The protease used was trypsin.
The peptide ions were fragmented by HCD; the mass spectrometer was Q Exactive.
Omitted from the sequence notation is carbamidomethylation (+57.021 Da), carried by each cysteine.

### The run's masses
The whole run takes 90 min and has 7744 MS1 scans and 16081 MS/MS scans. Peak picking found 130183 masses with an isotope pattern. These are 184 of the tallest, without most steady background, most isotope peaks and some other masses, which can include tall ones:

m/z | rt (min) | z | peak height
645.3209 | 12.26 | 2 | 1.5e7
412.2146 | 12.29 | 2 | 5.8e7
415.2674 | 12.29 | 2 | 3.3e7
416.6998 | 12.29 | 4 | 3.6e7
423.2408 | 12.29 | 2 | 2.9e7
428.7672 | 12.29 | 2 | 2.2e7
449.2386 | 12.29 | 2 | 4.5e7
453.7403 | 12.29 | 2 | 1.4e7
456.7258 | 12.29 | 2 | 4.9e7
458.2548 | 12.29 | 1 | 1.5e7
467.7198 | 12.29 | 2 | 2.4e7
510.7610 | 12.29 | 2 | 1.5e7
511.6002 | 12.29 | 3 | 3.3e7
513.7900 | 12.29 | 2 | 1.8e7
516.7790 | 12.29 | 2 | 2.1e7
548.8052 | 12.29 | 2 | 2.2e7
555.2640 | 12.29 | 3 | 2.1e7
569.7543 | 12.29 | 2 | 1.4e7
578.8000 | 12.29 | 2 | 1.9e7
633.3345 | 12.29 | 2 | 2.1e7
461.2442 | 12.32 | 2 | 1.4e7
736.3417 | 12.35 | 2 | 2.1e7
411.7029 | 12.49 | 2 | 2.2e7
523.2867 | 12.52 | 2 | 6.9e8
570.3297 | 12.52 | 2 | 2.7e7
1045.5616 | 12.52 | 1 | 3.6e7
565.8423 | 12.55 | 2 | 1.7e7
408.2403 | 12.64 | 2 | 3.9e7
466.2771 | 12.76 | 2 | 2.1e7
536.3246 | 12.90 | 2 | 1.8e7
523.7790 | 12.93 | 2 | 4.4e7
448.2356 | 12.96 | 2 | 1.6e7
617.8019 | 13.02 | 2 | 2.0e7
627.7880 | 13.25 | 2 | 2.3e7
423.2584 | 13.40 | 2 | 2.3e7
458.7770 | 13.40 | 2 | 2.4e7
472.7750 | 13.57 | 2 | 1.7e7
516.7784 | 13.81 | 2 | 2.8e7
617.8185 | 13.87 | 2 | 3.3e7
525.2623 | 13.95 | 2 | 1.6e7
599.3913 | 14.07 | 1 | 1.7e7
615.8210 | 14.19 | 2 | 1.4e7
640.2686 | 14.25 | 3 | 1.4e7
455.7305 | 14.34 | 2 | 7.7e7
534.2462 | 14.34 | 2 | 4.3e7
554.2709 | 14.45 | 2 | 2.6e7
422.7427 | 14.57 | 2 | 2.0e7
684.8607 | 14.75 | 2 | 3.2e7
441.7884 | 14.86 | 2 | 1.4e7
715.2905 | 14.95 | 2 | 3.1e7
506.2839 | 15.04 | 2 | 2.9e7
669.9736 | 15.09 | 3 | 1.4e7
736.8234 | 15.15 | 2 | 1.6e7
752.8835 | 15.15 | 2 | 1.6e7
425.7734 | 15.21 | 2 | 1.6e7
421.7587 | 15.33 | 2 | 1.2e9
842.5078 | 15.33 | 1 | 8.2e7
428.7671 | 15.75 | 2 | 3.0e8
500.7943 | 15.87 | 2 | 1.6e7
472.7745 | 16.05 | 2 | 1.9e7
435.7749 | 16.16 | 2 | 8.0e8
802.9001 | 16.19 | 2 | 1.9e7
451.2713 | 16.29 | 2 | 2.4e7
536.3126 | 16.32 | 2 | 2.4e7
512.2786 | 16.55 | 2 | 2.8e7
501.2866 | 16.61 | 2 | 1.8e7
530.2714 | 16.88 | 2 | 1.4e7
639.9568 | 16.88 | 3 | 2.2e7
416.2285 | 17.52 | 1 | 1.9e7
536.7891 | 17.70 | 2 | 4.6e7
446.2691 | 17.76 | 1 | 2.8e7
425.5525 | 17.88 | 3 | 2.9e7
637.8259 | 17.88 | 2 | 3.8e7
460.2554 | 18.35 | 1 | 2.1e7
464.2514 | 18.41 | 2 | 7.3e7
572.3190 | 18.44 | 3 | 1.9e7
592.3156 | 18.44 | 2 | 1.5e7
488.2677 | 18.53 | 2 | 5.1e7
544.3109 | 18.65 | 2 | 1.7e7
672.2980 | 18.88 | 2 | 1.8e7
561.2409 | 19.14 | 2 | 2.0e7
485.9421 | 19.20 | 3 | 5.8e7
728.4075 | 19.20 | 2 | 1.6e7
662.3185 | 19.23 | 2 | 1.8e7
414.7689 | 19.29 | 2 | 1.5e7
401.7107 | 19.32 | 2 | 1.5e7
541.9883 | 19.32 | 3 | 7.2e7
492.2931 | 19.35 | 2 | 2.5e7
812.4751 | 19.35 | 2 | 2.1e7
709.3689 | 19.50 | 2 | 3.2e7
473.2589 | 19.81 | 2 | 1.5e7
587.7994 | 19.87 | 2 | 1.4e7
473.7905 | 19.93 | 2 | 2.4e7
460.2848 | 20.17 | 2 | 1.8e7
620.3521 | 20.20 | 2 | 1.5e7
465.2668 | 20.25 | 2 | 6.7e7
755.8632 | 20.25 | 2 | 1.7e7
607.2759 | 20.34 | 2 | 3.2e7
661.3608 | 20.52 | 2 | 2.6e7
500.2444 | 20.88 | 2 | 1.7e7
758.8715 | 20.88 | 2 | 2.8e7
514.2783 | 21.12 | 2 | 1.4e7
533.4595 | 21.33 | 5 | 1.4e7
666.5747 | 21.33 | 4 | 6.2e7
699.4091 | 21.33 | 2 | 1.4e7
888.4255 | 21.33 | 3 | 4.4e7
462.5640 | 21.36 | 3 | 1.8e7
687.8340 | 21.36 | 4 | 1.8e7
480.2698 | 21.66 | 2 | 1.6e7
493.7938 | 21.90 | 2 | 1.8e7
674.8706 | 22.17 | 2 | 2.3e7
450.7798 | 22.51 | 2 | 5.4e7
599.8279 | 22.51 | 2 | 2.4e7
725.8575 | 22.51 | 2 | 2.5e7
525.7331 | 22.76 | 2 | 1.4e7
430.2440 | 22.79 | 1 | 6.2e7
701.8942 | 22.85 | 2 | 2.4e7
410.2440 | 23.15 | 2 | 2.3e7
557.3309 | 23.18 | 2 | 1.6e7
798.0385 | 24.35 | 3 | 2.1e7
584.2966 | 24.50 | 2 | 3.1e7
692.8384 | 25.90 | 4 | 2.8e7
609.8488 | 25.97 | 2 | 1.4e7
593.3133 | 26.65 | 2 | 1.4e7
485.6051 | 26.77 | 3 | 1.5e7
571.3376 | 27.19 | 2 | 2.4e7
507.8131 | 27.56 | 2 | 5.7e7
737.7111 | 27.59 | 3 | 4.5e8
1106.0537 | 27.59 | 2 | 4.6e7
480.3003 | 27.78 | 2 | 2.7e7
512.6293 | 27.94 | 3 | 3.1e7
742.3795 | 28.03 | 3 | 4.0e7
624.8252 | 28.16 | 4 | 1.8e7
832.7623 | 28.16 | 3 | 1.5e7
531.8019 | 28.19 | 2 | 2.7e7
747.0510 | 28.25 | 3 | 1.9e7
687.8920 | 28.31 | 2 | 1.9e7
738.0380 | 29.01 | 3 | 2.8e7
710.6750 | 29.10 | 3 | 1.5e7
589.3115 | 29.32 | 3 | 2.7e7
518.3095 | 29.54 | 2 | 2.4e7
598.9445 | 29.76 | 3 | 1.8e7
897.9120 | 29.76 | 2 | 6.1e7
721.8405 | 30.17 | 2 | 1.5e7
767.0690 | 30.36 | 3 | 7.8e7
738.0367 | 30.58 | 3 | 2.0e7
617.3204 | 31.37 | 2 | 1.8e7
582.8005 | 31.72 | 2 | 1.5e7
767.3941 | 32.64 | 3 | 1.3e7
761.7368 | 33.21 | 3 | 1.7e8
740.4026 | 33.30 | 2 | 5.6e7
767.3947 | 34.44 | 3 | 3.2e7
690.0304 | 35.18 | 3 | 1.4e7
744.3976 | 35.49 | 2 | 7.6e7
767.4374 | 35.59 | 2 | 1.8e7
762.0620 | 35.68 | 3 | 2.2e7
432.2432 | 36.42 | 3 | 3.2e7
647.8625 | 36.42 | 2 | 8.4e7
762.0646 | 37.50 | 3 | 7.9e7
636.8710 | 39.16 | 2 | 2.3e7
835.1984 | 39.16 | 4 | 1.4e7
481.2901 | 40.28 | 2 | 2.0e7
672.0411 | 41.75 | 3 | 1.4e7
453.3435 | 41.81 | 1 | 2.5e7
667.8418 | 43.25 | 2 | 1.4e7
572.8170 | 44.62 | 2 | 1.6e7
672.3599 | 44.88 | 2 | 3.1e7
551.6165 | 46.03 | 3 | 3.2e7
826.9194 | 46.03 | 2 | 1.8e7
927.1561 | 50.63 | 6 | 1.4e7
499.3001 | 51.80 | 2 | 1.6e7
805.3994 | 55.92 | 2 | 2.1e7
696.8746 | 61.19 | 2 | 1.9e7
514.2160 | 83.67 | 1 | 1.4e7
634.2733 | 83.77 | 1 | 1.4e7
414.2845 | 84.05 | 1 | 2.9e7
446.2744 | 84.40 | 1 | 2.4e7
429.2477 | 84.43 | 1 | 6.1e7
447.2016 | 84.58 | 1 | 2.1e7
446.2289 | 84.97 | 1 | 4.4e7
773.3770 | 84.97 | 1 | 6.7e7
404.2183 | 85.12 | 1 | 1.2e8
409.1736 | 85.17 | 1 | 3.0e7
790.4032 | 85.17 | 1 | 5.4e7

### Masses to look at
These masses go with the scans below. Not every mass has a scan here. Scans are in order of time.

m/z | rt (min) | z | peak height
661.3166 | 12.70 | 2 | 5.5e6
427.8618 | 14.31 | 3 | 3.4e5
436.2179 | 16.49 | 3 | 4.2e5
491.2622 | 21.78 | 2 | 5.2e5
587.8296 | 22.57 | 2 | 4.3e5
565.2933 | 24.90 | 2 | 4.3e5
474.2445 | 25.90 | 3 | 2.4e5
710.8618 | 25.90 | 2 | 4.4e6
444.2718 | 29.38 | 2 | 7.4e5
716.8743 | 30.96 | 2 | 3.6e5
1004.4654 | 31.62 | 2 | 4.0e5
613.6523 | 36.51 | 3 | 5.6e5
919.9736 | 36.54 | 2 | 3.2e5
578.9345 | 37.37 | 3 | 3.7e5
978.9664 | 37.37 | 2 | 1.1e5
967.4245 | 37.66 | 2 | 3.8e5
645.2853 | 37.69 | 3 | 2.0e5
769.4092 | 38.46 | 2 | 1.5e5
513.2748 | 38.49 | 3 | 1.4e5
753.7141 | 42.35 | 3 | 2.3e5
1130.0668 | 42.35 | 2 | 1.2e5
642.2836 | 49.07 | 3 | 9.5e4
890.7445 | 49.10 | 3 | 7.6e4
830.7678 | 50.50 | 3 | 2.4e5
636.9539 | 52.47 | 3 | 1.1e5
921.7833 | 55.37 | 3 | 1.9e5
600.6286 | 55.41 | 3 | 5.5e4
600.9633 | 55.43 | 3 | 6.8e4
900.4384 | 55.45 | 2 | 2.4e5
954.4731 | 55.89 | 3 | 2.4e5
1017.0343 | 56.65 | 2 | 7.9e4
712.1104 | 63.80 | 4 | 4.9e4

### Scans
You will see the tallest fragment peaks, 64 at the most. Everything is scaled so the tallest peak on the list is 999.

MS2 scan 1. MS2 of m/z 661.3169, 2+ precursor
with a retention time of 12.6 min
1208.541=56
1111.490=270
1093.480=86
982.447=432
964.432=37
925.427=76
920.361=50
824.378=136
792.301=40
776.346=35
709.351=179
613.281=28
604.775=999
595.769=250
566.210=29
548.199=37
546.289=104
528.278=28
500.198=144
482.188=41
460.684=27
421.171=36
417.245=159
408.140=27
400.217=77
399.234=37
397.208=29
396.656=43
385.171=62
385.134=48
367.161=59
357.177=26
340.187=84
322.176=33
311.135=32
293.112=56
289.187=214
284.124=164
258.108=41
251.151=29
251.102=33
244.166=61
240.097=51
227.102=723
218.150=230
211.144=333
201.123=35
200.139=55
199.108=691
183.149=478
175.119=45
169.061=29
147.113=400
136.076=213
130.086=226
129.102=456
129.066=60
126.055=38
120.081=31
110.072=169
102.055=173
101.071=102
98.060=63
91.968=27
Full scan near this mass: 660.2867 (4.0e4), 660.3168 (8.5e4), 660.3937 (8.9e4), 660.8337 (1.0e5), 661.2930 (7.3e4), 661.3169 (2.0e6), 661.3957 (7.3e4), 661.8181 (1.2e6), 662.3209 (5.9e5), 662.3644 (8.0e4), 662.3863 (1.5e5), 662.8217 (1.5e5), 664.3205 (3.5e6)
Ions assigned:
- 604.775: y11++
- 227.102: PE internal
- 199.108: PE-CO internal
- 183.149: a2
- 129.102: y1-H2O
- 982.447: y9
- 147.113: y1
- 211.144: b2
- 1111.490: y10
- 595.769: y11-H2O++
- 218.150: y2
- 130.086: y1-NH3
- 289.187: y3
- 136.076: immonium Y
- 709.351: y6
- 102.055: immonium E
- 284.124: PEG internal
- 417.245: y4
- 500.198: PEGTD internal
- 824.378: y7
- 546.289: y5
- 101.071: immonium Q
- 1093.480: y10-H2O
- 340.187: b3
- 400.217: y4-NH3
- 925.427: y8
- 385.171: PEGT internal
- 1208.541: y11
- 293.112: YE internal
- 200.139: y2-H2O
- 240.097: EQ-H2O internal
- 258.108: EQ internal
- 399.234: y4-H2O
- 964.432: y9-H2O
- 421.171: YEQ internal
- 776.346: b7
- 201.123: y2-NH3
- 322.176: b3-H2O
- 397.208: b4
- 528.278: y5-H2O
- 613.281: b6
- 408.140: DYE internal
Leading candidate: LPEGTDYEQAAK
Posterior probability: 99%

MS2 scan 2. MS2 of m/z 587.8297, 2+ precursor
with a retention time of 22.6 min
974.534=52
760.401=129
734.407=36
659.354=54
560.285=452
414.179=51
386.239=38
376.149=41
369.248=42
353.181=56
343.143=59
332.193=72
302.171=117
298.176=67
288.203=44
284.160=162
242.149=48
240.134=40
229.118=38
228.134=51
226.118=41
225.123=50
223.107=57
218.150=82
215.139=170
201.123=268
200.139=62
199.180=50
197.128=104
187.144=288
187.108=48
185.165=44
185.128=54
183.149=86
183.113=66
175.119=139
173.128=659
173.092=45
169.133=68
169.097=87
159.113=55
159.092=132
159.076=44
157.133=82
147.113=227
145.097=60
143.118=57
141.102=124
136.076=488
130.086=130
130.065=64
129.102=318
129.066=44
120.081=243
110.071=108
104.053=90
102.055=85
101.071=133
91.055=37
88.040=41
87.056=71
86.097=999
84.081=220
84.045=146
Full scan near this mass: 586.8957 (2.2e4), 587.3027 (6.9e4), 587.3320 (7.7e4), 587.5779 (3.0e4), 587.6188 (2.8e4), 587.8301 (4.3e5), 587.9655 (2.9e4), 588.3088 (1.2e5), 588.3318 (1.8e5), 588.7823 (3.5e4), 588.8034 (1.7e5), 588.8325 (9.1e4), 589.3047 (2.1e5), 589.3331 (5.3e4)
Ions assigned:
- 86.097: immonium L/I
- 173.128: a2
- 560.285: y5
- 129.102: y1-H2O
- 187.144: IT-CO internal
- 201.123: b2
- 147.113: y1
- 84.081: immonium K-NH3
- 215.139: IT internal
- 284.160: b3-H2O
- 130.086: y1-NH3
- 760.401: y7
- 302.171: b3
- 197.128: VP internal
- 104.053: immonium M
- 218.150: y2
- 332.193: y3
- 87.056: immonium N
- 169.133: VP-CO internal
- 298.176: TVP internal
- 183.113: b2-H2O
- 200.139: y2-H2O
- 343.143: PMN internal
- 659.354: y6
- 974.534: y9
- 414.179: PMNA internal
Leading candidate: SITLTVPMNAK
Posterior probability: 99%

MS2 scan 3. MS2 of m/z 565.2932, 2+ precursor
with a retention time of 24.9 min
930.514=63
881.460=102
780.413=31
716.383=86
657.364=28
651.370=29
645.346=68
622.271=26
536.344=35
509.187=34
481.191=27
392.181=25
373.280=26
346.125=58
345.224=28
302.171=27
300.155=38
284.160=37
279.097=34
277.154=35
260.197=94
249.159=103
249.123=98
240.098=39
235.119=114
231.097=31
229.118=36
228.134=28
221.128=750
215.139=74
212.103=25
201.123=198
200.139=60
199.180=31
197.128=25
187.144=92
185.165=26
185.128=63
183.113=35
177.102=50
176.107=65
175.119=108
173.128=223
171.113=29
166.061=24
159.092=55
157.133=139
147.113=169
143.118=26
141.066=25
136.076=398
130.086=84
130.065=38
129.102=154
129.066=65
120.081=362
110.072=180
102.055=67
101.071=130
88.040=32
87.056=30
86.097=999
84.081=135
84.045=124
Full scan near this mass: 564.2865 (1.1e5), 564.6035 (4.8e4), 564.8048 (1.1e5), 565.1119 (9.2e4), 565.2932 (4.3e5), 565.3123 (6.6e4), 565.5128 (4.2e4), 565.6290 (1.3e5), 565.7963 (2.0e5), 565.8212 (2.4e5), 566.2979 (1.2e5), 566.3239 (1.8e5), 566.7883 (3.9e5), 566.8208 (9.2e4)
Ions assigned:
- 86.097: immonium L/I
- 221.128: a2
- 136.076: immonium Y
- 120.081: immonium F
- 147.113: y1
- 129.102: y1-H2O
- 84.081: immonium K-NH3
- 84.045: immonium E-H2O
- 249.159: YL-CO internal
- 881.460: y7
- 249.123: b2
- 260.197: y2
- 130.086: y1-NH3
- 102.055: immonium E
- 346.125: TED internal
- 277.154: YL internal
- 536.344: y4
- 509.187: TEDY internal
- 279.097: DY internal
- 88.040: immonium D
- 780.413: y6
- 231.097: TE internal
- 651.370: y5
- 373.280: y3
- 392.181: DYL internal
Leading candidate: TFTEDYLLK
Posterior probability: 99%

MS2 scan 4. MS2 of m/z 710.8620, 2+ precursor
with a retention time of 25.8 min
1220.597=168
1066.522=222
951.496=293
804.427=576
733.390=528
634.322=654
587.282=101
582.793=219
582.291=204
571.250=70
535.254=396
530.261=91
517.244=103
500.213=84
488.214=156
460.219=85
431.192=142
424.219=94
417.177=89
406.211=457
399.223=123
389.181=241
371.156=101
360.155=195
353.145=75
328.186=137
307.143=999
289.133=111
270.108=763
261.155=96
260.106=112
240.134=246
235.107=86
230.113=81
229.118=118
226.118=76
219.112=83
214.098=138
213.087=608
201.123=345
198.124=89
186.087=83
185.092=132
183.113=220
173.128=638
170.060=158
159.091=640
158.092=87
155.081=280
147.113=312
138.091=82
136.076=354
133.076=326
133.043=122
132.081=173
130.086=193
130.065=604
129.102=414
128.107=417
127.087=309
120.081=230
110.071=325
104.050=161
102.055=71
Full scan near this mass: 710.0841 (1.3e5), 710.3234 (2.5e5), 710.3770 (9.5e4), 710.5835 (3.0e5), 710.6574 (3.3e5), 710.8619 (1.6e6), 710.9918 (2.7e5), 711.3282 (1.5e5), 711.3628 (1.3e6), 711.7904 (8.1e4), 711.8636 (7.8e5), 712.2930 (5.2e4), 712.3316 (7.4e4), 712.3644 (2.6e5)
Ions assigned:
- 307.143: y2
- 270.108: GPD internal
- 634.322: y5
- 173.128: a2
- 213.087: PD internal
- 804.427: y7
- 733.390: y6
- 406.211: y3
- 129.102: y1-H2O
- 535.254: y4
- 201.123: b2
- 147.113: y1
- 127.087: GP-CO internal
- 951.496: y8
- 155.081: GP internal
- 240.134: b3-H2O
- 389.181: y3-NH3
- 120.081: immonium F
- 1066.522: y9
- 183.113: b2-H2O
- 582.793: y10++ iso1
- 582.291: y10++
- 360.155: PDF internal
- 130.086: y1-NH3
- 1220.597: y11
- 488.214: VEVC internal
- 431.192: PDFA internal
- 328.186: VVE internal
- 185.092: PD-CO internal
- 399.223: AVVE internal
- 133.043: immonium C(cam)
- 229.118: VE internal
- 260.106: VC internal
- 289.133: y2-H2O
- 517.244: y4-H2O
- 371.156: TGPD internal
- 530.261: PDFAV internal
- 417.177: GPDF internal
- 219.112: FA internal
- 102.055: immonium E
Leading candidate: VTGPDFAVVEVCK
Posterior probability: 99%

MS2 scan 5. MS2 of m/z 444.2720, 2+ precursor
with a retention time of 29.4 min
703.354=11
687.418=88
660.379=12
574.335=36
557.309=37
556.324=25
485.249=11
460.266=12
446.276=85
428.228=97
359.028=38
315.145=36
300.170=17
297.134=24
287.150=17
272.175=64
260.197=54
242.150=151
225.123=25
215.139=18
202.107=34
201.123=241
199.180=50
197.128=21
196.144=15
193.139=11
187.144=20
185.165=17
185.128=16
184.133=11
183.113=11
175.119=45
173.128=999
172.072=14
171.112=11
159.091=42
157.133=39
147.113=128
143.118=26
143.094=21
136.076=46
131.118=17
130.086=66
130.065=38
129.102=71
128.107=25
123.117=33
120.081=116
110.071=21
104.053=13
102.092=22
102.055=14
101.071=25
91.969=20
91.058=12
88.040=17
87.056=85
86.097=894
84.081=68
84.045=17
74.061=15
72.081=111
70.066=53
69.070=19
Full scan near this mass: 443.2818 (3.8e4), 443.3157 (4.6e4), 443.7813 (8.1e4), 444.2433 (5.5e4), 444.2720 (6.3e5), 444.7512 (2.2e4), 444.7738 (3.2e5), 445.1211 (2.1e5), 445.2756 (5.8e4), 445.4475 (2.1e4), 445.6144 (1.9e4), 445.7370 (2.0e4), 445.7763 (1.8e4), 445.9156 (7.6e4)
Ions assigned:
- 173.128: a2
- 86.097: immonium L/I
- 201.123: b2
- 242.150: IQ internal
- 147.113: y1
- 428.228: IQW internal
- 687.418: y5
- 446.276: y3
- 129.102: y1-H2O
- 84.081: immonium K-NH3
- 130.086: y1-NH3
- 272.175: WI-CO internal
- 260.197: y2
- 159.091: immonium W
- 557.309: y4-NH3
- 574.335: y4
- 315.145: QW internal
- 101.071: immonium Q
- 556.324: y4-H2O
- 300.170: WI internal
- 287.150: QW-CO internal
- 84.045: immonium Q-NH3
- 183.113: b2-H2O
Leading candidate: SLIQWIK
Posterior probability: 85%

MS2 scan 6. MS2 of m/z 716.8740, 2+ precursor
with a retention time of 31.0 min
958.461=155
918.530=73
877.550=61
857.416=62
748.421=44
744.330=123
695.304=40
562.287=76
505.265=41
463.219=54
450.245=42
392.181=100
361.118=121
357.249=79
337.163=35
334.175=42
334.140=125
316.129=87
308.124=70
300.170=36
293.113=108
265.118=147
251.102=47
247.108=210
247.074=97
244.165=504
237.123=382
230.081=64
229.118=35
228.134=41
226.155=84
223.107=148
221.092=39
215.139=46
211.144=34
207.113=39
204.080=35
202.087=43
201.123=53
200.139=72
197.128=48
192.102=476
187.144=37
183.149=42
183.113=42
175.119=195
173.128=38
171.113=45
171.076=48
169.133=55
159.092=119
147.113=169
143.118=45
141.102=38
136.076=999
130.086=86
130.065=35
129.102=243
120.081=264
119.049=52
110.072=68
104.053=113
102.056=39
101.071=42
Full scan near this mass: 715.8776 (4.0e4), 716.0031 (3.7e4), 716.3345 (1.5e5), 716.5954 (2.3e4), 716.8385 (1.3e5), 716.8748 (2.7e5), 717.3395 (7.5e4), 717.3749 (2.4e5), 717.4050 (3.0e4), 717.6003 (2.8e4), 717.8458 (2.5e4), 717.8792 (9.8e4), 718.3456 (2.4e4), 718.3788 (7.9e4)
Ions assigned:
- 136.076: immonium Y
- 244.165: y2
- 237.123: a2
- 129.102: y1-H2O
- 247.108: b2-H2O
- 147.113: y1
- 223.107: SY-CO internal
- 265.118: b2
- 334.140: b3-H2O
- 293.113: YE internal
- 392.181: YEV internal
- 130.086: y1-NH3
- 226.155: y2-H2O
- 357.249: y3
- 918.530: y8
- 308.124: SYG internal
- 463.219: GLYE internal
- 201.123: EV-CO internal
- 251.102: SY internal
- 143.118: GL-CO internal
- 171.113: GL internal
- 748.421: y6
- 183.149: IP-CO internal
- 334.175: YGL internal
- 505.265: LYEV internal
- 102.056: immonium E
- 221.092: YG internal
- 229.118: EV internal
- 211.144: IP internal
Leading candidate: YTSYGLYEVIPK
Posterior probability: 99%

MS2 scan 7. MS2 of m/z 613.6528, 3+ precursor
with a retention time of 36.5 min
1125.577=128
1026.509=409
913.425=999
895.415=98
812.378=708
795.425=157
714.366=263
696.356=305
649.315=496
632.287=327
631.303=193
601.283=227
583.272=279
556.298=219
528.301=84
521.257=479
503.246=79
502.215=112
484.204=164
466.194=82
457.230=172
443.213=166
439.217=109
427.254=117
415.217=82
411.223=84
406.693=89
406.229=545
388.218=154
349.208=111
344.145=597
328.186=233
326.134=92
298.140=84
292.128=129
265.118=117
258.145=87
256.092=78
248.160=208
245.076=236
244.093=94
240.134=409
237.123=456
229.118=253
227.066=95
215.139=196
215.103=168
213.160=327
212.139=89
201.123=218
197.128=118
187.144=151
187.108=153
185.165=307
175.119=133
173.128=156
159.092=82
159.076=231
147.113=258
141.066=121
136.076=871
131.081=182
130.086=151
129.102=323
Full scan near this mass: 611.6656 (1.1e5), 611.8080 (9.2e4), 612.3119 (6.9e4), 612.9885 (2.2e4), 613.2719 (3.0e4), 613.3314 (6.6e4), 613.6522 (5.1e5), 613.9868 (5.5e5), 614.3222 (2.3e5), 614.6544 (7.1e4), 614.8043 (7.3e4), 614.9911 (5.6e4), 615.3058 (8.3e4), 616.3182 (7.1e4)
Ions assigned:
- 913.425: y8
- 136.076: immonium Y
- 812.378: y7
- 344.145: VED internal
- 406.229: y4
- 649.315: y6
- 521.257: y5
- 237.123: TY-CO internal
- 1026.509: y9
- 240.134: b3-H2O
- 213.160: VL internal
- 632.287: y6-NH3
- 129.102: y1-H2O
- 185.165: VL-CO internal
- 696.356: b7-H2O
- 583.272: b6-H2O
- 714.366: b7
- 147.113: y1
- 229.118: VE internal
- 245.076: ED internal
- 328.186: DVL internal
- 159.076: b2
- 601.283: b6
- 201.123: TV internal
- 248.160: y2
- 215.139: IT internal
- 631.303: y6-H2O
- 131.081: a2
- 457.230: EDVL internal
- 215.103: DV internal
- 443.213: VEDV internal
- 484.204: b5-H2O
- 795.425: b8-H2O
- 173.128: TV-CO internal
- 388.218: y4-H2O
- 187.108: DV-CO internal
- 130.086: y1-NH3
- 187.144: IT-CO internal
- 292.128: YQ internal
- 1125.577: y10
- 141.066: b2-H2O
- 197.128: IT-H2O internal
- 265.118: TY internal
- 427.254: DVLV internal
- 502.215: b5
- 349.208: y3
- 895.415: y8-H2O
- 227.066: ED-H2O internal
- 244.093: QD internal
- 326.134: VED-H2O internal
- 406.693: y7++
- 258.145: b3
- 503.246: y5-H2O
Leading candidate: GTVEDVLVITYQDGTTK
Posterior probability: 99%

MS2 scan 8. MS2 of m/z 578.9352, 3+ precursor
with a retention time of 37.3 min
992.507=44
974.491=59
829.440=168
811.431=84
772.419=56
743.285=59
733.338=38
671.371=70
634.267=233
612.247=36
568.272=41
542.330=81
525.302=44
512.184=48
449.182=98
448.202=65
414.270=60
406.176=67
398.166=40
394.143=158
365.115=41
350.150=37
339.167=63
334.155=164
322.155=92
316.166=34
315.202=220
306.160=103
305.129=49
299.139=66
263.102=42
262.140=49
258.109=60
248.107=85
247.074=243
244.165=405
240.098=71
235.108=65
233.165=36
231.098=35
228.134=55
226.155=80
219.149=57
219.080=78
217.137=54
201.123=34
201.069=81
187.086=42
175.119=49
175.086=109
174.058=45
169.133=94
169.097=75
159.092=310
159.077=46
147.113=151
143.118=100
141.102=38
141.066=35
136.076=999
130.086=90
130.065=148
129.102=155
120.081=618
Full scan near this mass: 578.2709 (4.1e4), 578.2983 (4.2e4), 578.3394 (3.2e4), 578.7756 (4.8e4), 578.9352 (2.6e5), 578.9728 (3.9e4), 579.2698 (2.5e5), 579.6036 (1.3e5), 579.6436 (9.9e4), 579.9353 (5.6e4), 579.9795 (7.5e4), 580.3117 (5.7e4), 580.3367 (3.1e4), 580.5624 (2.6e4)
Ions assigned: none
Leading candidate: unknown

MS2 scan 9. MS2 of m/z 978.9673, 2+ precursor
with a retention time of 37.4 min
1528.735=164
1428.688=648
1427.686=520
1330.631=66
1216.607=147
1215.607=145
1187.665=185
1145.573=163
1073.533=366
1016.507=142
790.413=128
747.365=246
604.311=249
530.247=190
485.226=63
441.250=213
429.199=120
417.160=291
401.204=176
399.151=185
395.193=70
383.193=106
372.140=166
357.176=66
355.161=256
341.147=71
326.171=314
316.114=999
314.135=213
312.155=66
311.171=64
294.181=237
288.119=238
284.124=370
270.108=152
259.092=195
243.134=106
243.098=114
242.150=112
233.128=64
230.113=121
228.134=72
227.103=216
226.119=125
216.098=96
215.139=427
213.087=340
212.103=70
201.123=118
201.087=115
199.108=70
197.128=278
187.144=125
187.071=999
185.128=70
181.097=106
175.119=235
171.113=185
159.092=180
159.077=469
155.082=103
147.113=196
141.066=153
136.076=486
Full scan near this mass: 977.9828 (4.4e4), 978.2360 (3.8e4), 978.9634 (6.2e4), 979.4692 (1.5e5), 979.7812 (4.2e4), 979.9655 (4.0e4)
Ions assigned:
- 187.071: b2
- 316.114: b3
- 1428.688: y13 iso1
- 1427.686: y13
- 136.076: immonium Y
- 159.077: a2
- 215.139: IT internal
- 284.124: PDA internal
- 1073.533: y9
- 213.087: PD internal
- 197.128: IT-H2O internal
- 355.161: PDAA internal
- 604.311: y4
- 288.119: a3
- 294.181: y2
- 227.103: PE internal
- 441.250: y3
- 314.135: TPD internal
- 147.113: y1
- 259.092: EE internal
- 530.247: b5
- 171.113: TP-CO internal
- 401.204: a4
- 1528.735: y14
- 1216.607: y11 iso1
- 1215.607: y11
- 1016.507: y8
- 790.413: y6
- 187.144: IT-CO internal
- 226.119: AGP internal
- 429.199: b4
- 243.134: EI internal
- 181.097: TP-H2O internal
- 155.082: GP internal
- 199.108: TP internal
- 1330.631: y12
Leading candidate: GEEITPDAAGPESVYFFK
Posterior probability: 99%

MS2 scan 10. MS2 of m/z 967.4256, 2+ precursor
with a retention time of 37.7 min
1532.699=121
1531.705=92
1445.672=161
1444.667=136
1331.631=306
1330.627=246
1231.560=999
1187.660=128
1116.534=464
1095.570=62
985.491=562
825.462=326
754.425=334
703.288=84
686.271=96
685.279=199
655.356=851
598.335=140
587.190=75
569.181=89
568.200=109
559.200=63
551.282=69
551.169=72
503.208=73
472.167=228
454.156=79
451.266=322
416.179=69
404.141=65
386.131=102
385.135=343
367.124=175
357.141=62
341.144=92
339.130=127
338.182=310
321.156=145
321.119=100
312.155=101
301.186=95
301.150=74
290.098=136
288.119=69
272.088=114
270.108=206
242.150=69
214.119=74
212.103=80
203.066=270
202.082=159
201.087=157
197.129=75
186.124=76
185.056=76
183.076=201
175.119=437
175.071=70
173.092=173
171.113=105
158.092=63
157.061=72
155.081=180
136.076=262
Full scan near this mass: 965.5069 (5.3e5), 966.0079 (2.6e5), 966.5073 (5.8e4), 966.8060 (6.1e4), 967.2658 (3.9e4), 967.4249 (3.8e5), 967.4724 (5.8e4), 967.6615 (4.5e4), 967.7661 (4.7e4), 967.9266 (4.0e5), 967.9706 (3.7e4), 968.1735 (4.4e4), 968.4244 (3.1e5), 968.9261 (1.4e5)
Ions assigned:
- 1231.560: y10
- 655.356: y5
- 985.491: y8
- 1116.534: y9
- 175.119: y1
- 385.135: b4-H2O
- 754.425: y6
- 825.462: y7
- 451.266: y3
- 338.182: y2
- 1331.631: y11 iso1
- 203.066: SD internal
- 136.076: immonium Y
- 1330.627: y11
- 472.167: b5-H2O
- 270.108: b3-H2O
- 183.076: b2-H2O
- 685.279: b7-H2O
- 173.092: a2
- 1445.672: y12 iso1
- 202.082: SN internal
- 201.087: b2
- 321.156: y2-NH3
- 598.335: y4
- 1444.667: y12
- 290.098: SDS internal
- 1532.699: y13 iso1
- 272.088: SDS-H2O internal
- 171.113: AV internal
- 1531.705: y13
- 703.288: b7
- 186.124: NV-CO internal
- 185.056: SD-H2O internal
- 587.190: b6-NH3
- 301.150: SNV internal
- 214.119: NV internal
- 175.071: SD-CO internal
- 416.179: DSNV internal
- 288.119: b3
- 404.141: SDSN internal
- 158.092: y1-NH3
Leading candidate: EASDSNVDMCAVGFLYR
Posterior probability: 99%

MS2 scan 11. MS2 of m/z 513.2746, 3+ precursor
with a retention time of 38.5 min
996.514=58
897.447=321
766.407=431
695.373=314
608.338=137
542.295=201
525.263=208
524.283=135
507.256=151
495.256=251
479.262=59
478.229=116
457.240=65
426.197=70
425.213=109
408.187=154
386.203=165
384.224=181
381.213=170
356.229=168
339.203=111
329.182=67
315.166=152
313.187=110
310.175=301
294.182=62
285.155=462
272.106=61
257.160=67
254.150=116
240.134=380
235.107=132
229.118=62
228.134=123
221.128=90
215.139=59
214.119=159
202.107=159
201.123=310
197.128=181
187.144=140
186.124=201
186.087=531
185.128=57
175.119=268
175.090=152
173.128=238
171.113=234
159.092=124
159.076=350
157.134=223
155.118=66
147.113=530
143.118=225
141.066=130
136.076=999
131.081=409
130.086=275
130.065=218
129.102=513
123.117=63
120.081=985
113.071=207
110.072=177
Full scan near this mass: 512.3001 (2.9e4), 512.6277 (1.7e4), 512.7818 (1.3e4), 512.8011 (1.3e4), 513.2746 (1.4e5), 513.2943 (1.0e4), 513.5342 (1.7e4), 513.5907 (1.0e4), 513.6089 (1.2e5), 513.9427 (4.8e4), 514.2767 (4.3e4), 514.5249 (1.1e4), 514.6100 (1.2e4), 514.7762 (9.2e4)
Ions assigned:
- 136.076: immonium Y
- 186.087: AN internal
- 147.113: y1
- 129.102: y1-H2O
- 285.155: VAN internal
- 766.407: y7
- 131.081: a2
- 240.134: b3-H2O
- 159.076: b2
- 897.447: y8
- 695.373: y6
- 201.123: TV internal
- 310.175: y2
- 130.086: y1-NH3
- 495.256: y4
- 173.128: TV-CO internal
- 171.113: VA internal
- 143.118: VA-CO internal
- 525.263: b6-NH3
- 186.124: NV-CO internal
- 542.295: b6
- 384.224: VANV internal
- 381.213: y3
- 386.203: TVAN internal
- 214.119: NV internal
- 315.166: SLN internal
- 608.338: y5
- 524.283: b6-H2O
- 235.107: AY internal
- 141.066: b2-H2O
- 228.134: LN internal
- 478.229: y4-NH3
- 313.187: NVV internal
- 425.213: b5-H2O
- 426.197: b5-NH3
- 329.182: b4
- 996.514: y9
Leading candidate: GTVANVVMASLNAYK
Posterior probability: 99%

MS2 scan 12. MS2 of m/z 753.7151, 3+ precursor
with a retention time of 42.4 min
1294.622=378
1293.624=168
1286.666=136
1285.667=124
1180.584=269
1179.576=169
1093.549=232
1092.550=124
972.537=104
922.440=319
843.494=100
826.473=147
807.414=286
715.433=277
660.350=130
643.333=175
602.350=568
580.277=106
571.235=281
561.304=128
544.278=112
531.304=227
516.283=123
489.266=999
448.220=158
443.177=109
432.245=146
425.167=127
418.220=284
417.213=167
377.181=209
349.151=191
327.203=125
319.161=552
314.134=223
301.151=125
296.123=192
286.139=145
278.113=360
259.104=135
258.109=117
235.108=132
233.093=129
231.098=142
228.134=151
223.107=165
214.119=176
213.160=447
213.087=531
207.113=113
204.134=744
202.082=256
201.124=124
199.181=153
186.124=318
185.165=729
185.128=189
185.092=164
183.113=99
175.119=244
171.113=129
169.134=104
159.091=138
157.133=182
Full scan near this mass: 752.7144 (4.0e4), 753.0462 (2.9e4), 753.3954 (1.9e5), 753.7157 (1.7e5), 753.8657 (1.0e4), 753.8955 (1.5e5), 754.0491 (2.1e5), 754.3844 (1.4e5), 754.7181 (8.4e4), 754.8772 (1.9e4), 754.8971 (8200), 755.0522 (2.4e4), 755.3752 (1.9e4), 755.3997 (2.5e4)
Ions assigned:
- 489.266: y5
- 204.134: y2
- 602.350: y6
- 319.161: y3
- 186.124: y2-H2O
- 571.235: PDTEQ internal
- 715.433: y7
- 314.134: PDT internal
- 377.181: YNV internal
- 296.123: PDT-H2O internal
- 349.151: AYN internal
- 185.128: b2
- 157.133: a2
- 643.333: y12++
- 448.220: AYNV internal
- 826.473: y8-NH3
- 432.245: y4
- 286.139: GLD internal
- 1286.666: y12 iso1
- 561.304: b5
- 301.151: y3-H2O
- 1285.667: y12
- 544.278: b5-NH3
- 443.177: PDTE internal
- 972.537: y9
- 843.494: y8
Leading candidate: LAYNVYSYPDTEQLIGLDGK
Posterior probability: 99%
Apparently also in the isolation window: VLNSGLDFELGWR, 2+, precursor 753.39. Ions: y1 175.119, b2 213.160, b3 327.203, y3 418.220, y4 531.304, y5 660.350, y6 807.414, y7 922.440, y9 1092.550, y10 1179.576, y11 1293.624

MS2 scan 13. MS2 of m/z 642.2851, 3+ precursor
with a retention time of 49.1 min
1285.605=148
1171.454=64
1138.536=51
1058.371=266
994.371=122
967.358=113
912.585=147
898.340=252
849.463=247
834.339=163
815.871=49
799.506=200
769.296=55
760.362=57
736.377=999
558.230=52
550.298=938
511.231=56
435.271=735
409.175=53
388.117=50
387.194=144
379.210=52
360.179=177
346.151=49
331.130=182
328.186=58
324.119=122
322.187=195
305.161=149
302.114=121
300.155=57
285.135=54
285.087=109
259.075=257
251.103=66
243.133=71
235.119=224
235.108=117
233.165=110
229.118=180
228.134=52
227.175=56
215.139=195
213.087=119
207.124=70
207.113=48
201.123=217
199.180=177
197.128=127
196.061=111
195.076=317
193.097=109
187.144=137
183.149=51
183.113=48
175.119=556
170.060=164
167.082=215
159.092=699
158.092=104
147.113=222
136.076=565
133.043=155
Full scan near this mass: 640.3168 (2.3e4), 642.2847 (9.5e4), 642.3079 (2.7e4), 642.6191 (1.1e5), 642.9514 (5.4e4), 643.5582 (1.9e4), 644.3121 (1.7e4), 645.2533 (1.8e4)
Ions assigned:
- 736.377: y5
- 550.298: y4
- 435.271: y3
- 159.092: immonium W
- 175.119: y1
- 1058.371: b8-H2O
- 259.075: b2-H2O
- 898.340: b7-H2O
- 849.463: y6
- 235.119: PH internal
- 201.123: DL-CO internal
- 322.187: y2
- 229.118: DL internal
- 360.179: y5-NH3++
- 133.043: immonium C(cam)
- 305.161: y2-NH3
- 1285.605: y9
- 302.114: WD internal
- 213.087: b2-CH4SO
- 158.092: y1-NH3
- 207.124: PH-CO internal
- 1171.454: b9-H2O
- 760.362: y11++
- 511.231: EPHF internal
- 769.296: b6-H2O
- 285.135: HF internal
- 1138.536: y8
- 388.117: b3-H2O
- 815.871: y12-H2O++
Leading candidate: EM(+15.99)EPHFECLWDLFR
Posterior probability: 99%

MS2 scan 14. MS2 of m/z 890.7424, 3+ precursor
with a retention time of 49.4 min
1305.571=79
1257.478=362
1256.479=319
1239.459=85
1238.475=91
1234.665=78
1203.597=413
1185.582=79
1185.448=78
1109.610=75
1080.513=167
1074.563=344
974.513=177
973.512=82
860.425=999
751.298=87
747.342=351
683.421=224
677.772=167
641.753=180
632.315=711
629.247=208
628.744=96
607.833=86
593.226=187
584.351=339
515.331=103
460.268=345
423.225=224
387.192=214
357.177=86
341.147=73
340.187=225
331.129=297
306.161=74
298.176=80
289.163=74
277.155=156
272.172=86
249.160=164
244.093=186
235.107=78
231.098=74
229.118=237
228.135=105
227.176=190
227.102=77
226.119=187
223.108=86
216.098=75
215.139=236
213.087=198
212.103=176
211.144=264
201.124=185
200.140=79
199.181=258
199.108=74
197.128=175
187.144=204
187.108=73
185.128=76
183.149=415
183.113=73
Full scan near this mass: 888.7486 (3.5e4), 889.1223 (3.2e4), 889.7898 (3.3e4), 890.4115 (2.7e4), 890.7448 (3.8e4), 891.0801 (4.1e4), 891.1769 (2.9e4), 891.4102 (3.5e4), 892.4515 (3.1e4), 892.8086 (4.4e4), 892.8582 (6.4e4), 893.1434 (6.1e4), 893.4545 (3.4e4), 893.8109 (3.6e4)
Ions assigned:
- 860.425: y7
- 632.315: y5
- 1203.597: y10
- 1257.478: b11 iso1
- 747.342: y6
- 460.268: y3
- 1074.563: y9
- 1256.479: b11
- 340.187: PIE internal
- 629.247: b11++ iso1
- 974.513: y8 iso1
- 628.744: b11++
- 1238.475: b11-H2O
- 751.298: b7
- 1239.459: b11-NH3
- 973.512: y8
- 1185.582: y10-H2O
Leading candidate: APESNHDFENDPIETIIDGDWVR as its M+1 isotope
Posterior probability: 85%

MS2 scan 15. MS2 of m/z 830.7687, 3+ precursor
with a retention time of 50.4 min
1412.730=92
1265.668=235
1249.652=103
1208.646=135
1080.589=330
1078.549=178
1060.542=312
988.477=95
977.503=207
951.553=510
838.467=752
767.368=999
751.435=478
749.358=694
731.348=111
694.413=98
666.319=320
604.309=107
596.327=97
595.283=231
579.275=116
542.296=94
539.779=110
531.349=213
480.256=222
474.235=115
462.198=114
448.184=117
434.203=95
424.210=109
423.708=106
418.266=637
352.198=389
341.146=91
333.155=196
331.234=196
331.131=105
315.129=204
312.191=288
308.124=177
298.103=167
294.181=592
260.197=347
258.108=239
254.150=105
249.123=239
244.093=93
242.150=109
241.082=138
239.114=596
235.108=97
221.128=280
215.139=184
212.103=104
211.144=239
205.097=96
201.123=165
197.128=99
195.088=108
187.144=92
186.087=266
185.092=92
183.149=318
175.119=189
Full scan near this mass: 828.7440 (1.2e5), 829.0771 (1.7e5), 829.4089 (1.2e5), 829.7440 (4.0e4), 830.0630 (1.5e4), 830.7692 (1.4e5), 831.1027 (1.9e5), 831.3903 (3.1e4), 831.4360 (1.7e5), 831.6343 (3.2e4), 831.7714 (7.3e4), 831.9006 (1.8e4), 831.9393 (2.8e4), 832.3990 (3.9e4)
Ions assigned:
- 767.368: b7
- 838.467: y8
- 749.358: b7-H2O
- 418.266: y4
- 239.114: b2
- 294.181: TPL-H2O internal
- 951.553: y9
- 751.435: y7
- 352.198: b3
- 260.197: y2
- 1080.589: y10
- 666.319: b6
- 183.149: PL-CO internal
- 1060.542: b10-H2O
- 312.191: TPL internal
- 221.128: TF-CO internal
- 186.087: GQ internal
- 249.123: TF internal
- 211.144: PL internal
- 258.108: QE internal
- 1265.668: y12
- 595.283: b5
- 480.256: b4
- 531.349: y5
- 977.503: b9
- 315.129: QDA internal
- 333.155: FGQ internal
- 331.234: y3
- 215.139: LT internal
- 1078.549: b10
- 308.124: SGY internal
- 201.123: y4-NH3++
- 1208.646: y11
- 462.198: FGQE internal
- 539.779: b10++
- 242.150: LQ internal
- 424.210: b8-H2O++ iso1
- 604.309: b11-H2O++
- 423.708: b8-H2O++
- 197.128: LT-H2O internal
- 694.413: y6
- 205.097: FG internal
- 434.203: TFGQ internal
- 244.093: QD internal
- 1412.730: y13
- 187.144: LT-CO internal
Leading candidate: THLQDATPLTFGQELSGYISALK
Posterior probability: 99%

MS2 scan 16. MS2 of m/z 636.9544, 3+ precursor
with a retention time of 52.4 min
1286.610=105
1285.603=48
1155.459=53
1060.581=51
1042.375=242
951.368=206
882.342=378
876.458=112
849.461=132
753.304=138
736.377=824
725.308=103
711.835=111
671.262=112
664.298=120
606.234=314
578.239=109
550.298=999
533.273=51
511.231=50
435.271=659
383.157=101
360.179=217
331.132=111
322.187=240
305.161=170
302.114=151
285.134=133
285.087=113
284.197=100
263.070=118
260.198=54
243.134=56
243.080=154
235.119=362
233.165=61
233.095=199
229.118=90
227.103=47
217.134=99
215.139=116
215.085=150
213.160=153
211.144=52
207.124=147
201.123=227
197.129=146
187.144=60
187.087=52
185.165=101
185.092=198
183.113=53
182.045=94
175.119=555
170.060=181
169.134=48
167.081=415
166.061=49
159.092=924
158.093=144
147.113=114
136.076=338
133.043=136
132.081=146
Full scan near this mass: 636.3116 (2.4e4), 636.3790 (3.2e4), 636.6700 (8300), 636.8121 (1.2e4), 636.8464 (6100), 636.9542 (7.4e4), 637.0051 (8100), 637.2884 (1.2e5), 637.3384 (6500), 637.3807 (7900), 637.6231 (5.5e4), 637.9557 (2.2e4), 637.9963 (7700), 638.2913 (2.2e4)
Compared with scan 13, this peptide measures about 15.99 Da lighter. The peaks in common include scan 13's y1, y2, y3, y4, y5, y6 and y9.
Ions assigned:
- 550.298: y4
- 159.092: immonium W
- 736.377: y5
- 435.271: y3
- 175.119: y1
- 882.342: b7-H2O
- 235.119: PH internal
- 606.234: b5-H2O
- 1042.375: b8-H2O
- 322.187: y2
- 201.123: DL-CO internal
- 360.179: y5-NH3++
- 233.095: a2
- 305.161: y2-NH3
- 243.080: b2-H2O
- 302.114: WD internal
- 207.124: PH-CO internal
- 158.093: y1-NH3
- 753.304: b6-H2O
- 133.043: immonium C(cam)
- 285.134: HF internal
- 849.461: y6
- 671.262: PHFEC internal
- 711.835: y10++
- 578.239: b9-H2O++
- 229.118: DL internal
- 1155.459: b9-H2O
- 533.273: y4-NH3
- 511.231: EPHF internal
- 1285.603: y9
- 227.103: EP internal
Leading candidate: EMEPHFECLWDLFR
Posterior probability: 99%

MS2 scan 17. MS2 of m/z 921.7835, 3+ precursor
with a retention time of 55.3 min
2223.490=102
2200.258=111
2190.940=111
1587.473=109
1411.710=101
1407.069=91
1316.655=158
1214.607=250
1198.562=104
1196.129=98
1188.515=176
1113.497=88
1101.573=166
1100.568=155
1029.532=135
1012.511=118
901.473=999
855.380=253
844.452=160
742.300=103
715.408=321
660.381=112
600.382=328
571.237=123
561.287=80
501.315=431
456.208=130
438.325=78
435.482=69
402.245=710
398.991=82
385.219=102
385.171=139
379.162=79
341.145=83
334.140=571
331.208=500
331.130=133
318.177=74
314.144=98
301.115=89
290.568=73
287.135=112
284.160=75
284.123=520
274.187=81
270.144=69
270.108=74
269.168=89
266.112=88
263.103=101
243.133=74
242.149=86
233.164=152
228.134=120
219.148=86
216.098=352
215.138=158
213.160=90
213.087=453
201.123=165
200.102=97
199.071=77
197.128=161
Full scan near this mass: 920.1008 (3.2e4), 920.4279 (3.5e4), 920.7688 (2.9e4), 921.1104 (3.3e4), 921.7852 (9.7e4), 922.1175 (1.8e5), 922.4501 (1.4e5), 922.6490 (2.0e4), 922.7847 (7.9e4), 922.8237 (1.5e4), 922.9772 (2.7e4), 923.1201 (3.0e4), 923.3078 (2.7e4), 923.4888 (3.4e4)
Ions assigned:
- 901.473: y9
- 402.245: y4
- 334.140: FGE internal
- 284.123: b3
- 331.208: y3
- 213.087: b2
- 501.315: y5
- 216.098: TN internal
- 600.382: y6
- 715.408: y7
- 855.380: b9
- 1214.607: y12
- 1188.515: b12
- 1101.573: y11 iso1
- 197.128: LT-H2O internal
- 844.452: y8
- 215.138: LT internal
- 1100.568: y11
- 385.171: b4
- 1029.532: y10
- 456.208: PATGE internal
- 571.237: b6
- 228.134: VAG internal
- 1012.511: y10-NH3
- 287.135: TNA internal
- 742.300: b8
- 385.219: y4-NH3
- 1411.710: y14-NH3
- 314.144: NAQ internal
- 200.102: AQ internal
- 301.115: GEN internal
- 266.112: b3-H2O
- 274.187: y2
- 270.144: PAT internal
Leading candidate: DPATGENGLFGEFLTNAQGEDVVAGVR
Posterior probability: 99%

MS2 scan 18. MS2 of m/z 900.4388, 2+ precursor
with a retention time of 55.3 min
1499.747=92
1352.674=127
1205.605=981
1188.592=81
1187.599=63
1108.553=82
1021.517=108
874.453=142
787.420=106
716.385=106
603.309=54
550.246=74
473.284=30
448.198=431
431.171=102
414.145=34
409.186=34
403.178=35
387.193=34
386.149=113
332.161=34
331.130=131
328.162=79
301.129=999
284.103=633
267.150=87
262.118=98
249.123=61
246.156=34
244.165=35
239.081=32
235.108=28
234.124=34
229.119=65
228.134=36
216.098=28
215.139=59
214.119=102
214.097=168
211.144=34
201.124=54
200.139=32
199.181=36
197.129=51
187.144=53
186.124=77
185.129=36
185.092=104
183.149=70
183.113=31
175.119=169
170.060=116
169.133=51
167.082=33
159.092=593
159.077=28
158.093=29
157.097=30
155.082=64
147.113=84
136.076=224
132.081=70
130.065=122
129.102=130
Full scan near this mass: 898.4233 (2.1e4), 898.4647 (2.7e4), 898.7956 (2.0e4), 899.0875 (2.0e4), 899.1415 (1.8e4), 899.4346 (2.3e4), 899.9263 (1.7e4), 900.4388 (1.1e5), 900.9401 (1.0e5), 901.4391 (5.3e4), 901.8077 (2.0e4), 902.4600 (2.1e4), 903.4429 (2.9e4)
Ions assigned:
- 301.129: b2
- 1205.605: y11
- 284.103: b2-NH3
- 159.092: immonium W
- 448.198: b3
- 175.119: y1
- 874.453: y8
- 1352.674: y12
- 1021.517: y9
- 716.385: y6
- 787.420: y7
- 185.092: PS internal
- 431.171: b3-NH3
- 262.118: NF internal
- 1499.747: y13
- 1108.553: y10
- 1187.599: y11-H2O
- 603.309: y11++
- 185.129: IA internal
- 228.134: NI internal
- 246.156: y2
- 332.161: FPS internal
- 409.186: NFF internal
- 234.124: NF-CO internal
- 167.082: PS-H2O internal
- 200.139: NI-CO internal
- 473.284: y4
- 157.097: PS-CO internal
- 158.093: y1-NH3
- 216.098: SAG internal
- 159.077: SA internal
- 235.108: SF internal
Leading candidate: WNFFPSFSAGWNIAR
Posterior probability: 99%

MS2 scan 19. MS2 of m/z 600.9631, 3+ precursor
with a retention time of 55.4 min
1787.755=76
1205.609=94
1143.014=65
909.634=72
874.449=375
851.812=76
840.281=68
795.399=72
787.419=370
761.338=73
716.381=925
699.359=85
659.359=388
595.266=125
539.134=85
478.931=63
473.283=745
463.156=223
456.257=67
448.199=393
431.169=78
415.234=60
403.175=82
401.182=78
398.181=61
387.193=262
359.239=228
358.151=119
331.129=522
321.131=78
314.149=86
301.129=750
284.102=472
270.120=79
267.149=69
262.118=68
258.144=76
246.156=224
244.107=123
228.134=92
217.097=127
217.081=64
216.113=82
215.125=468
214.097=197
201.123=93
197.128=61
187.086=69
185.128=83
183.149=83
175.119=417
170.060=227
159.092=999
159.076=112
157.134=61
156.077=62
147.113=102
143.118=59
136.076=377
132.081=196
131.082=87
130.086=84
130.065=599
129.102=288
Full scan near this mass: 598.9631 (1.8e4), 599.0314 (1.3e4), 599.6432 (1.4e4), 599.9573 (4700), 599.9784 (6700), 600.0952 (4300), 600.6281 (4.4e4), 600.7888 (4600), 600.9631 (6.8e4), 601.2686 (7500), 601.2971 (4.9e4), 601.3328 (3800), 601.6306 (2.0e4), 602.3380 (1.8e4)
Ions assigned:
- 159.092: immonium W
- 716.381: y6
- 301.129: b2
- 473.283: y4
- 284.102: b2-NH3
- 175.119: y1
- 448.199: b3
- 659.359: y5
- 874.449: y8
- 787.419: y7
- 359.239: y3
- 246.156: y2
- 595.266: b4
- 244.107: GW internal
- 358.151: GWN internal
- 159.076: SA internal
- 1205.609: y11
- 228.134: NI internal
- 131.082: SA-CO internal
- 699.359: y6-NH3
- 185.128: IA internal
- 216.113: GW-CO internal
- 431.169: b3-NH3
- 761.338: b6-H2O
- 262.118: NF internal
- 456.257: y4-NH3
- 157.134: IA-CO internal
Leading candidate: WNFFPSFSAGWNIAR as its M+1 isotope
Posterior probability: 99%

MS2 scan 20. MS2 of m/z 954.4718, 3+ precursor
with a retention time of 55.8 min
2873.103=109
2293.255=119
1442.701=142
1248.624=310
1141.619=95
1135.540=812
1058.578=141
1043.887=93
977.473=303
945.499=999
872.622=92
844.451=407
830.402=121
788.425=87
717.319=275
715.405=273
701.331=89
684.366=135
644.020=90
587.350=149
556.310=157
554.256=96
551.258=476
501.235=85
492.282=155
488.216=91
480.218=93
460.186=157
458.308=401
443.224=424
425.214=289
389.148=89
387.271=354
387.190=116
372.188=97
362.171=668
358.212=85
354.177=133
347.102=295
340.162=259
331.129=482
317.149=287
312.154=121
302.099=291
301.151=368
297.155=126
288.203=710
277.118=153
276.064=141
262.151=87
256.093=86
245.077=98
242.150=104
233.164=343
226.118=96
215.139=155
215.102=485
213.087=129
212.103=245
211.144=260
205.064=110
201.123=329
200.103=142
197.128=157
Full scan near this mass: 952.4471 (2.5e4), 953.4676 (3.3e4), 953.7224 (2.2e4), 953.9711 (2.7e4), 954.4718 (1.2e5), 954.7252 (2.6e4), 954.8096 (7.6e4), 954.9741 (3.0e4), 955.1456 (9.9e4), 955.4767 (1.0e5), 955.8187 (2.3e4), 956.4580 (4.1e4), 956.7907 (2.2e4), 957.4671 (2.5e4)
Ions assigned:
- 945.499: y8
- 288.203: y2
- 362.171: M(+15.99)IT internal
- 443.224: b5
- 844.451: y7
- 458.308: y4
- 301.151: b3
- 387.271: y3
- 347.102: ACD internal
- 302.099: DEG internal
- 425.214: b5-H2O
- 715.405: y6
- 460.186: IACD internal
- 556.310: b6
- 587.350: y5
- 1058.578: y9
- 684.366: b7
- 354.177: b4-H2O
- 372.188: b4
- 1141.619: y10-CH4SO
- 488.216: CDLV internal
- 389.148: CDL internal
- 358.212: y6++
Leading candidate: TAQAALQIACDLVDEGM(+15.99)ITEQEAVLR
Posterior probability: 98%

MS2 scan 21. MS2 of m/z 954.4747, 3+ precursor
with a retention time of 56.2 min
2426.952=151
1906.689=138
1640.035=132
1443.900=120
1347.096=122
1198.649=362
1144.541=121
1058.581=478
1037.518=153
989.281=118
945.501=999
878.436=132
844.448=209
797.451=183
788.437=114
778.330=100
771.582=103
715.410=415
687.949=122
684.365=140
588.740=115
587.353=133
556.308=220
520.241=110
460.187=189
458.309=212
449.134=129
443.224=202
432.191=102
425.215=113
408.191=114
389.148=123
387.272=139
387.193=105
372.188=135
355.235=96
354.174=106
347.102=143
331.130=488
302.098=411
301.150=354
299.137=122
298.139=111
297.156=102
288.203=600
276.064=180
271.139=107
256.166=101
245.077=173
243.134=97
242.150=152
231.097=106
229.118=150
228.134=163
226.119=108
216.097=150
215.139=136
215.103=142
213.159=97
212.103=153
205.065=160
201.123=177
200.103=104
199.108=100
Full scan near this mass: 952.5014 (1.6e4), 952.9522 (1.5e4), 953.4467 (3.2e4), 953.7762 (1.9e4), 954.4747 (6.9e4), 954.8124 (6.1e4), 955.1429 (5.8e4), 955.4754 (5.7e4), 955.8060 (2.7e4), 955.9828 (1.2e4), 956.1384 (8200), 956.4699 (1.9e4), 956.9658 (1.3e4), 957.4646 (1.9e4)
The same precursor as scan 20 and at about the same time. The peaks in common include scan 20's y2, y3, y4, y5, y6, y7, y8 and y9.
Ions assigned:
- 945.501: y8
- 288.203: y2
- 1058.581: y9
- 715.410: y6
- 302.098: DEG internal
- 1198.649: y11-CH4SO
- 301.150: b3
- 556.308: b6
- 458.309: y4
- 844.448: y7
- 443.224: b5
- 460.187: IACD internal
- 797.451: b8
- 276.064: CD internal
- 201.123: DL-CO internal
- 245.077: DE internal
- 205.065: GM(+15.99) internal
- 242.150: LQ internal
- 229.118: DL internal
- 347.102: ACD internal
- 215.103: VD internal
- 684.365: b7
- 387.272: y3
- 215.139: IT internal
- 372.188: b4
- 587.353: y5
- 449.134: DEGM(+15.99) internal
- 389.148: CDL internal
- 1144.541: y20-H2O++
- 425.215: b5-H2O
- 271.139: AQA internal
- 231.097: TE internal
- 354.174: b4-H2O
- 200.103: AQ internal
- 256.166: AAL internal
- 213.159: LV internal
- 355.235: LQI internal
Leading candidate: TAQAALQIACDLVDEGM(+15.99)ITEQEAVLR
Posterior probability: 99%

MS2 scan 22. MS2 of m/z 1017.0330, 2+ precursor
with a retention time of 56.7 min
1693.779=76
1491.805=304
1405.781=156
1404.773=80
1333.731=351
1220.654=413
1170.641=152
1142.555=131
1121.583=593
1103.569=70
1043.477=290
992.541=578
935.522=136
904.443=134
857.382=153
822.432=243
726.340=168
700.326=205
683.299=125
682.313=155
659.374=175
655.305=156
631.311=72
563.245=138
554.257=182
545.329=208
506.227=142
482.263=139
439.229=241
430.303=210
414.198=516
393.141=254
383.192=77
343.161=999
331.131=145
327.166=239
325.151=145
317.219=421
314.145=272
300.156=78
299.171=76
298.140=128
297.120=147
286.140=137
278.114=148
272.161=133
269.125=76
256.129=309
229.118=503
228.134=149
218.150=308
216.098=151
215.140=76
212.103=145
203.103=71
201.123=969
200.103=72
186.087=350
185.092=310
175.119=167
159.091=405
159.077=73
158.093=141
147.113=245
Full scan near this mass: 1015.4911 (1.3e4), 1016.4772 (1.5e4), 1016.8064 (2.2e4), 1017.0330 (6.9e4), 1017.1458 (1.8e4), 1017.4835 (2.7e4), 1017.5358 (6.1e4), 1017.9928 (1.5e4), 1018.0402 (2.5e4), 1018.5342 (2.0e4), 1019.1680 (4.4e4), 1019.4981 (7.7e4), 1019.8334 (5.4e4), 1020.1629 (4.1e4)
Ions assigned: none
Leading candidate: unidentified

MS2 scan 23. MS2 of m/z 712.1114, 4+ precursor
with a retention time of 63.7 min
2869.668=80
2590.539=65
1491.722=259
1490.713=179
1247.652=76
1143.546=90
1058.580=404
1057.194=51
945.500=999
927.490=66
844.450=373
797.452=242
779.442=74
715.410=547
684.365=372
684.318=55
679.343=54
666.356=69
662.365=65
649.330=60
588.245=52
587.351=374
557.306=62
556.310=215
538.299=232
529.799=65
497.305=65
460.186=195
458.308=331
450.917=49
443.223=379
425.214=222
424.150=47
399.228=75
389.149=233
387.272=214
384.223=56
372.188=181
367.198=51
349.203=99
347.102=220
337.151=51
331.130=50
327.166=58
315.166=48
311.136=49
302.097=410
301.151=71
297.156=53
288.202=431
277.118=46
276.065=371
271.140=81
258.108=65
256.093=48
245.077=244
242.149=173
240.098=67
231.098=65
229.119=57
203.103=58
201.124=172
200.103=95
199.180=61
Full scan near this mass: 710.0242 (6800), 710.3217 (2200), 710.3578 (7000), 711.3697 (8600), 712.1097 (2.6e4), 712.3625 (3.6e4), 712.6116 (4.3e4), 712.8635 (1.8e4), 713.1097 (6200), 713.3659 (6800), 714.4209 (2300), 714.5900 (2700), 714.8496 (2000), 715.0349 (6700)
Relative to scan 20, the neutral mass is about 15.98 Da lighter. Shared peaks include that scan's y2, y3, y4, y5, y6, y7, y8 and y9.
Ions assigned:
- 945.500: y8
- 715.410: y6
- 288.202: y2
- 302.097: DEG internal
- 1058.580: y9
- 443.223: b5
- 587.351: y5
- 844.450: y7
- 684.365: b7
- 276.065: CD internal
- 458.308: y4
- 1491.722: y13 iso1
- 245.077: DE internal
- 797.452: b8
- 389.149: CDL internal
- 538.299: b6-H2O
- 425.214: b5-H2O
- 347.102: ACD internal
- 556.310: b6
- 387.272: y3
- 460.186: IACD internal
- 372.188: b4
- 1490.713: y13
- 242.149: LQ internal
- 201.124: DL-CO internal
- 349.203: y6-H2O++
- 200.103: AQ internal
- 1143.546: b11
- 271.140: AQA internal
- 779.442: b8-H2O
- 301.151: b3
- 666.356: b7-H2O
- 240.098: EQ-H2O internal
- 927.490: y8-H2O
- 231.098: TE internal
- 258.108: EQ internal
- 529.799: y9++
- 203.103: TE-CO internal
- 229.119: DL internal
- 384.223: QAAL internal
- 679.343: y12-H2O++
Leading candidate: TAQAALQIACDLVDEGMITEQEAVLR
Posterior probability: 99%

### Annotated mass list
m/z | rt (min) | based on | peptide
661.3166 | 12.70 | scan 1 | LPEGTDYEQAAK
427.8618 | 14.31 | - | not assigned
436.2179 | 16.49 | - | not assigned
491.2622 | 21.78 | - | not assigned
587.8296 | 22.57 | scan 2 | SITLTVPMNAK
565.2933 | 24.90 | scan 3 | TFTEDYLLK
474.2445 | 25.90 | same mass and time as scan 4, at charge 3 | VTGPDFAVVEVCK
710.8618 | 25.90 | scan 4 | VTGPDFAVVEVCK
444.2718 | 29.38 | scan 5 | SLIQWIK
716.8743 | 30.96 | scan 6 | YTSYGLYEVIPK
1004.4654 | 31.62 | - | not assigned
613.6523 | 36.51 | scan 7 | GTVEDVLVITYQDGTTK
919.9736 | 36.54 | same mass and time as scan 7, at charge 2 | GTVEDVLVITYQDGTTK
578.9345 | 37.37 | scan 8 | not assigned
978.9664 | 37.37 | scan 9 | GEEITPDAAGPESVYFFK
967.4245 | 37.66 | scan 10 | EASDSNVDMCAVGFLYR
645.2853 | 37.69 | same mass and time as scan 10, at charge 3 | EASDSNVDMCAVGFLYR
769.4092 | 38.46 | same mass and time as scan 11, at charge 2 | GTVANVVMASLNAYK
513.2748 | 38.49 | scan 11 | GTVANVVMASLNAYK
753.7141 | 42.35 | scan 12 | LAYNVYSYPDTEQLIGLDGK
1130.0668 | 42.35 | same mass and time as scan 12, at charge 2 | LAYNVYSYPDTEQLIGLDGK
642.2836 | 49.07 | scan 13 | EM(+15.99)EPHFECLWDLFR
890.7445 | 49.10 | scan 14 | APESNHDFENDPIETIIDGDWVR as its M+1 isotope
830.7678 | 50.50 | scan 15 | THLQDATPLTFGQELSGYISALK
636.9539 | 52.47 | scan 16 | EMEPHFECLWDLFR
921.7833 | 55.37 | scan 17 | DPATGENGLFGEFLTNAQGEDVVAGVR
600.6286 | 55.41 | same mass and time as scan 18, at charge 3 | WNFFPSFSAGWNIAR
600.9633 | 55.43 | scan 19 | WNFFPSFSAGWNIAR as its M+1 isotope
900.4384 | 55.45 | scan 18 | WNFFPSFSAGWNIAR
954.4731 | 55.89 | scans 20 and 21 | TAQAALQIACDLVDEGM(+15.99)ITEQEAVLR
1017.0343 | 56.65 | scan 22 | not assigned
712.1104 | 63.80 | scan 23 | TAQAALQIACDLVDEGMITEQEAVLR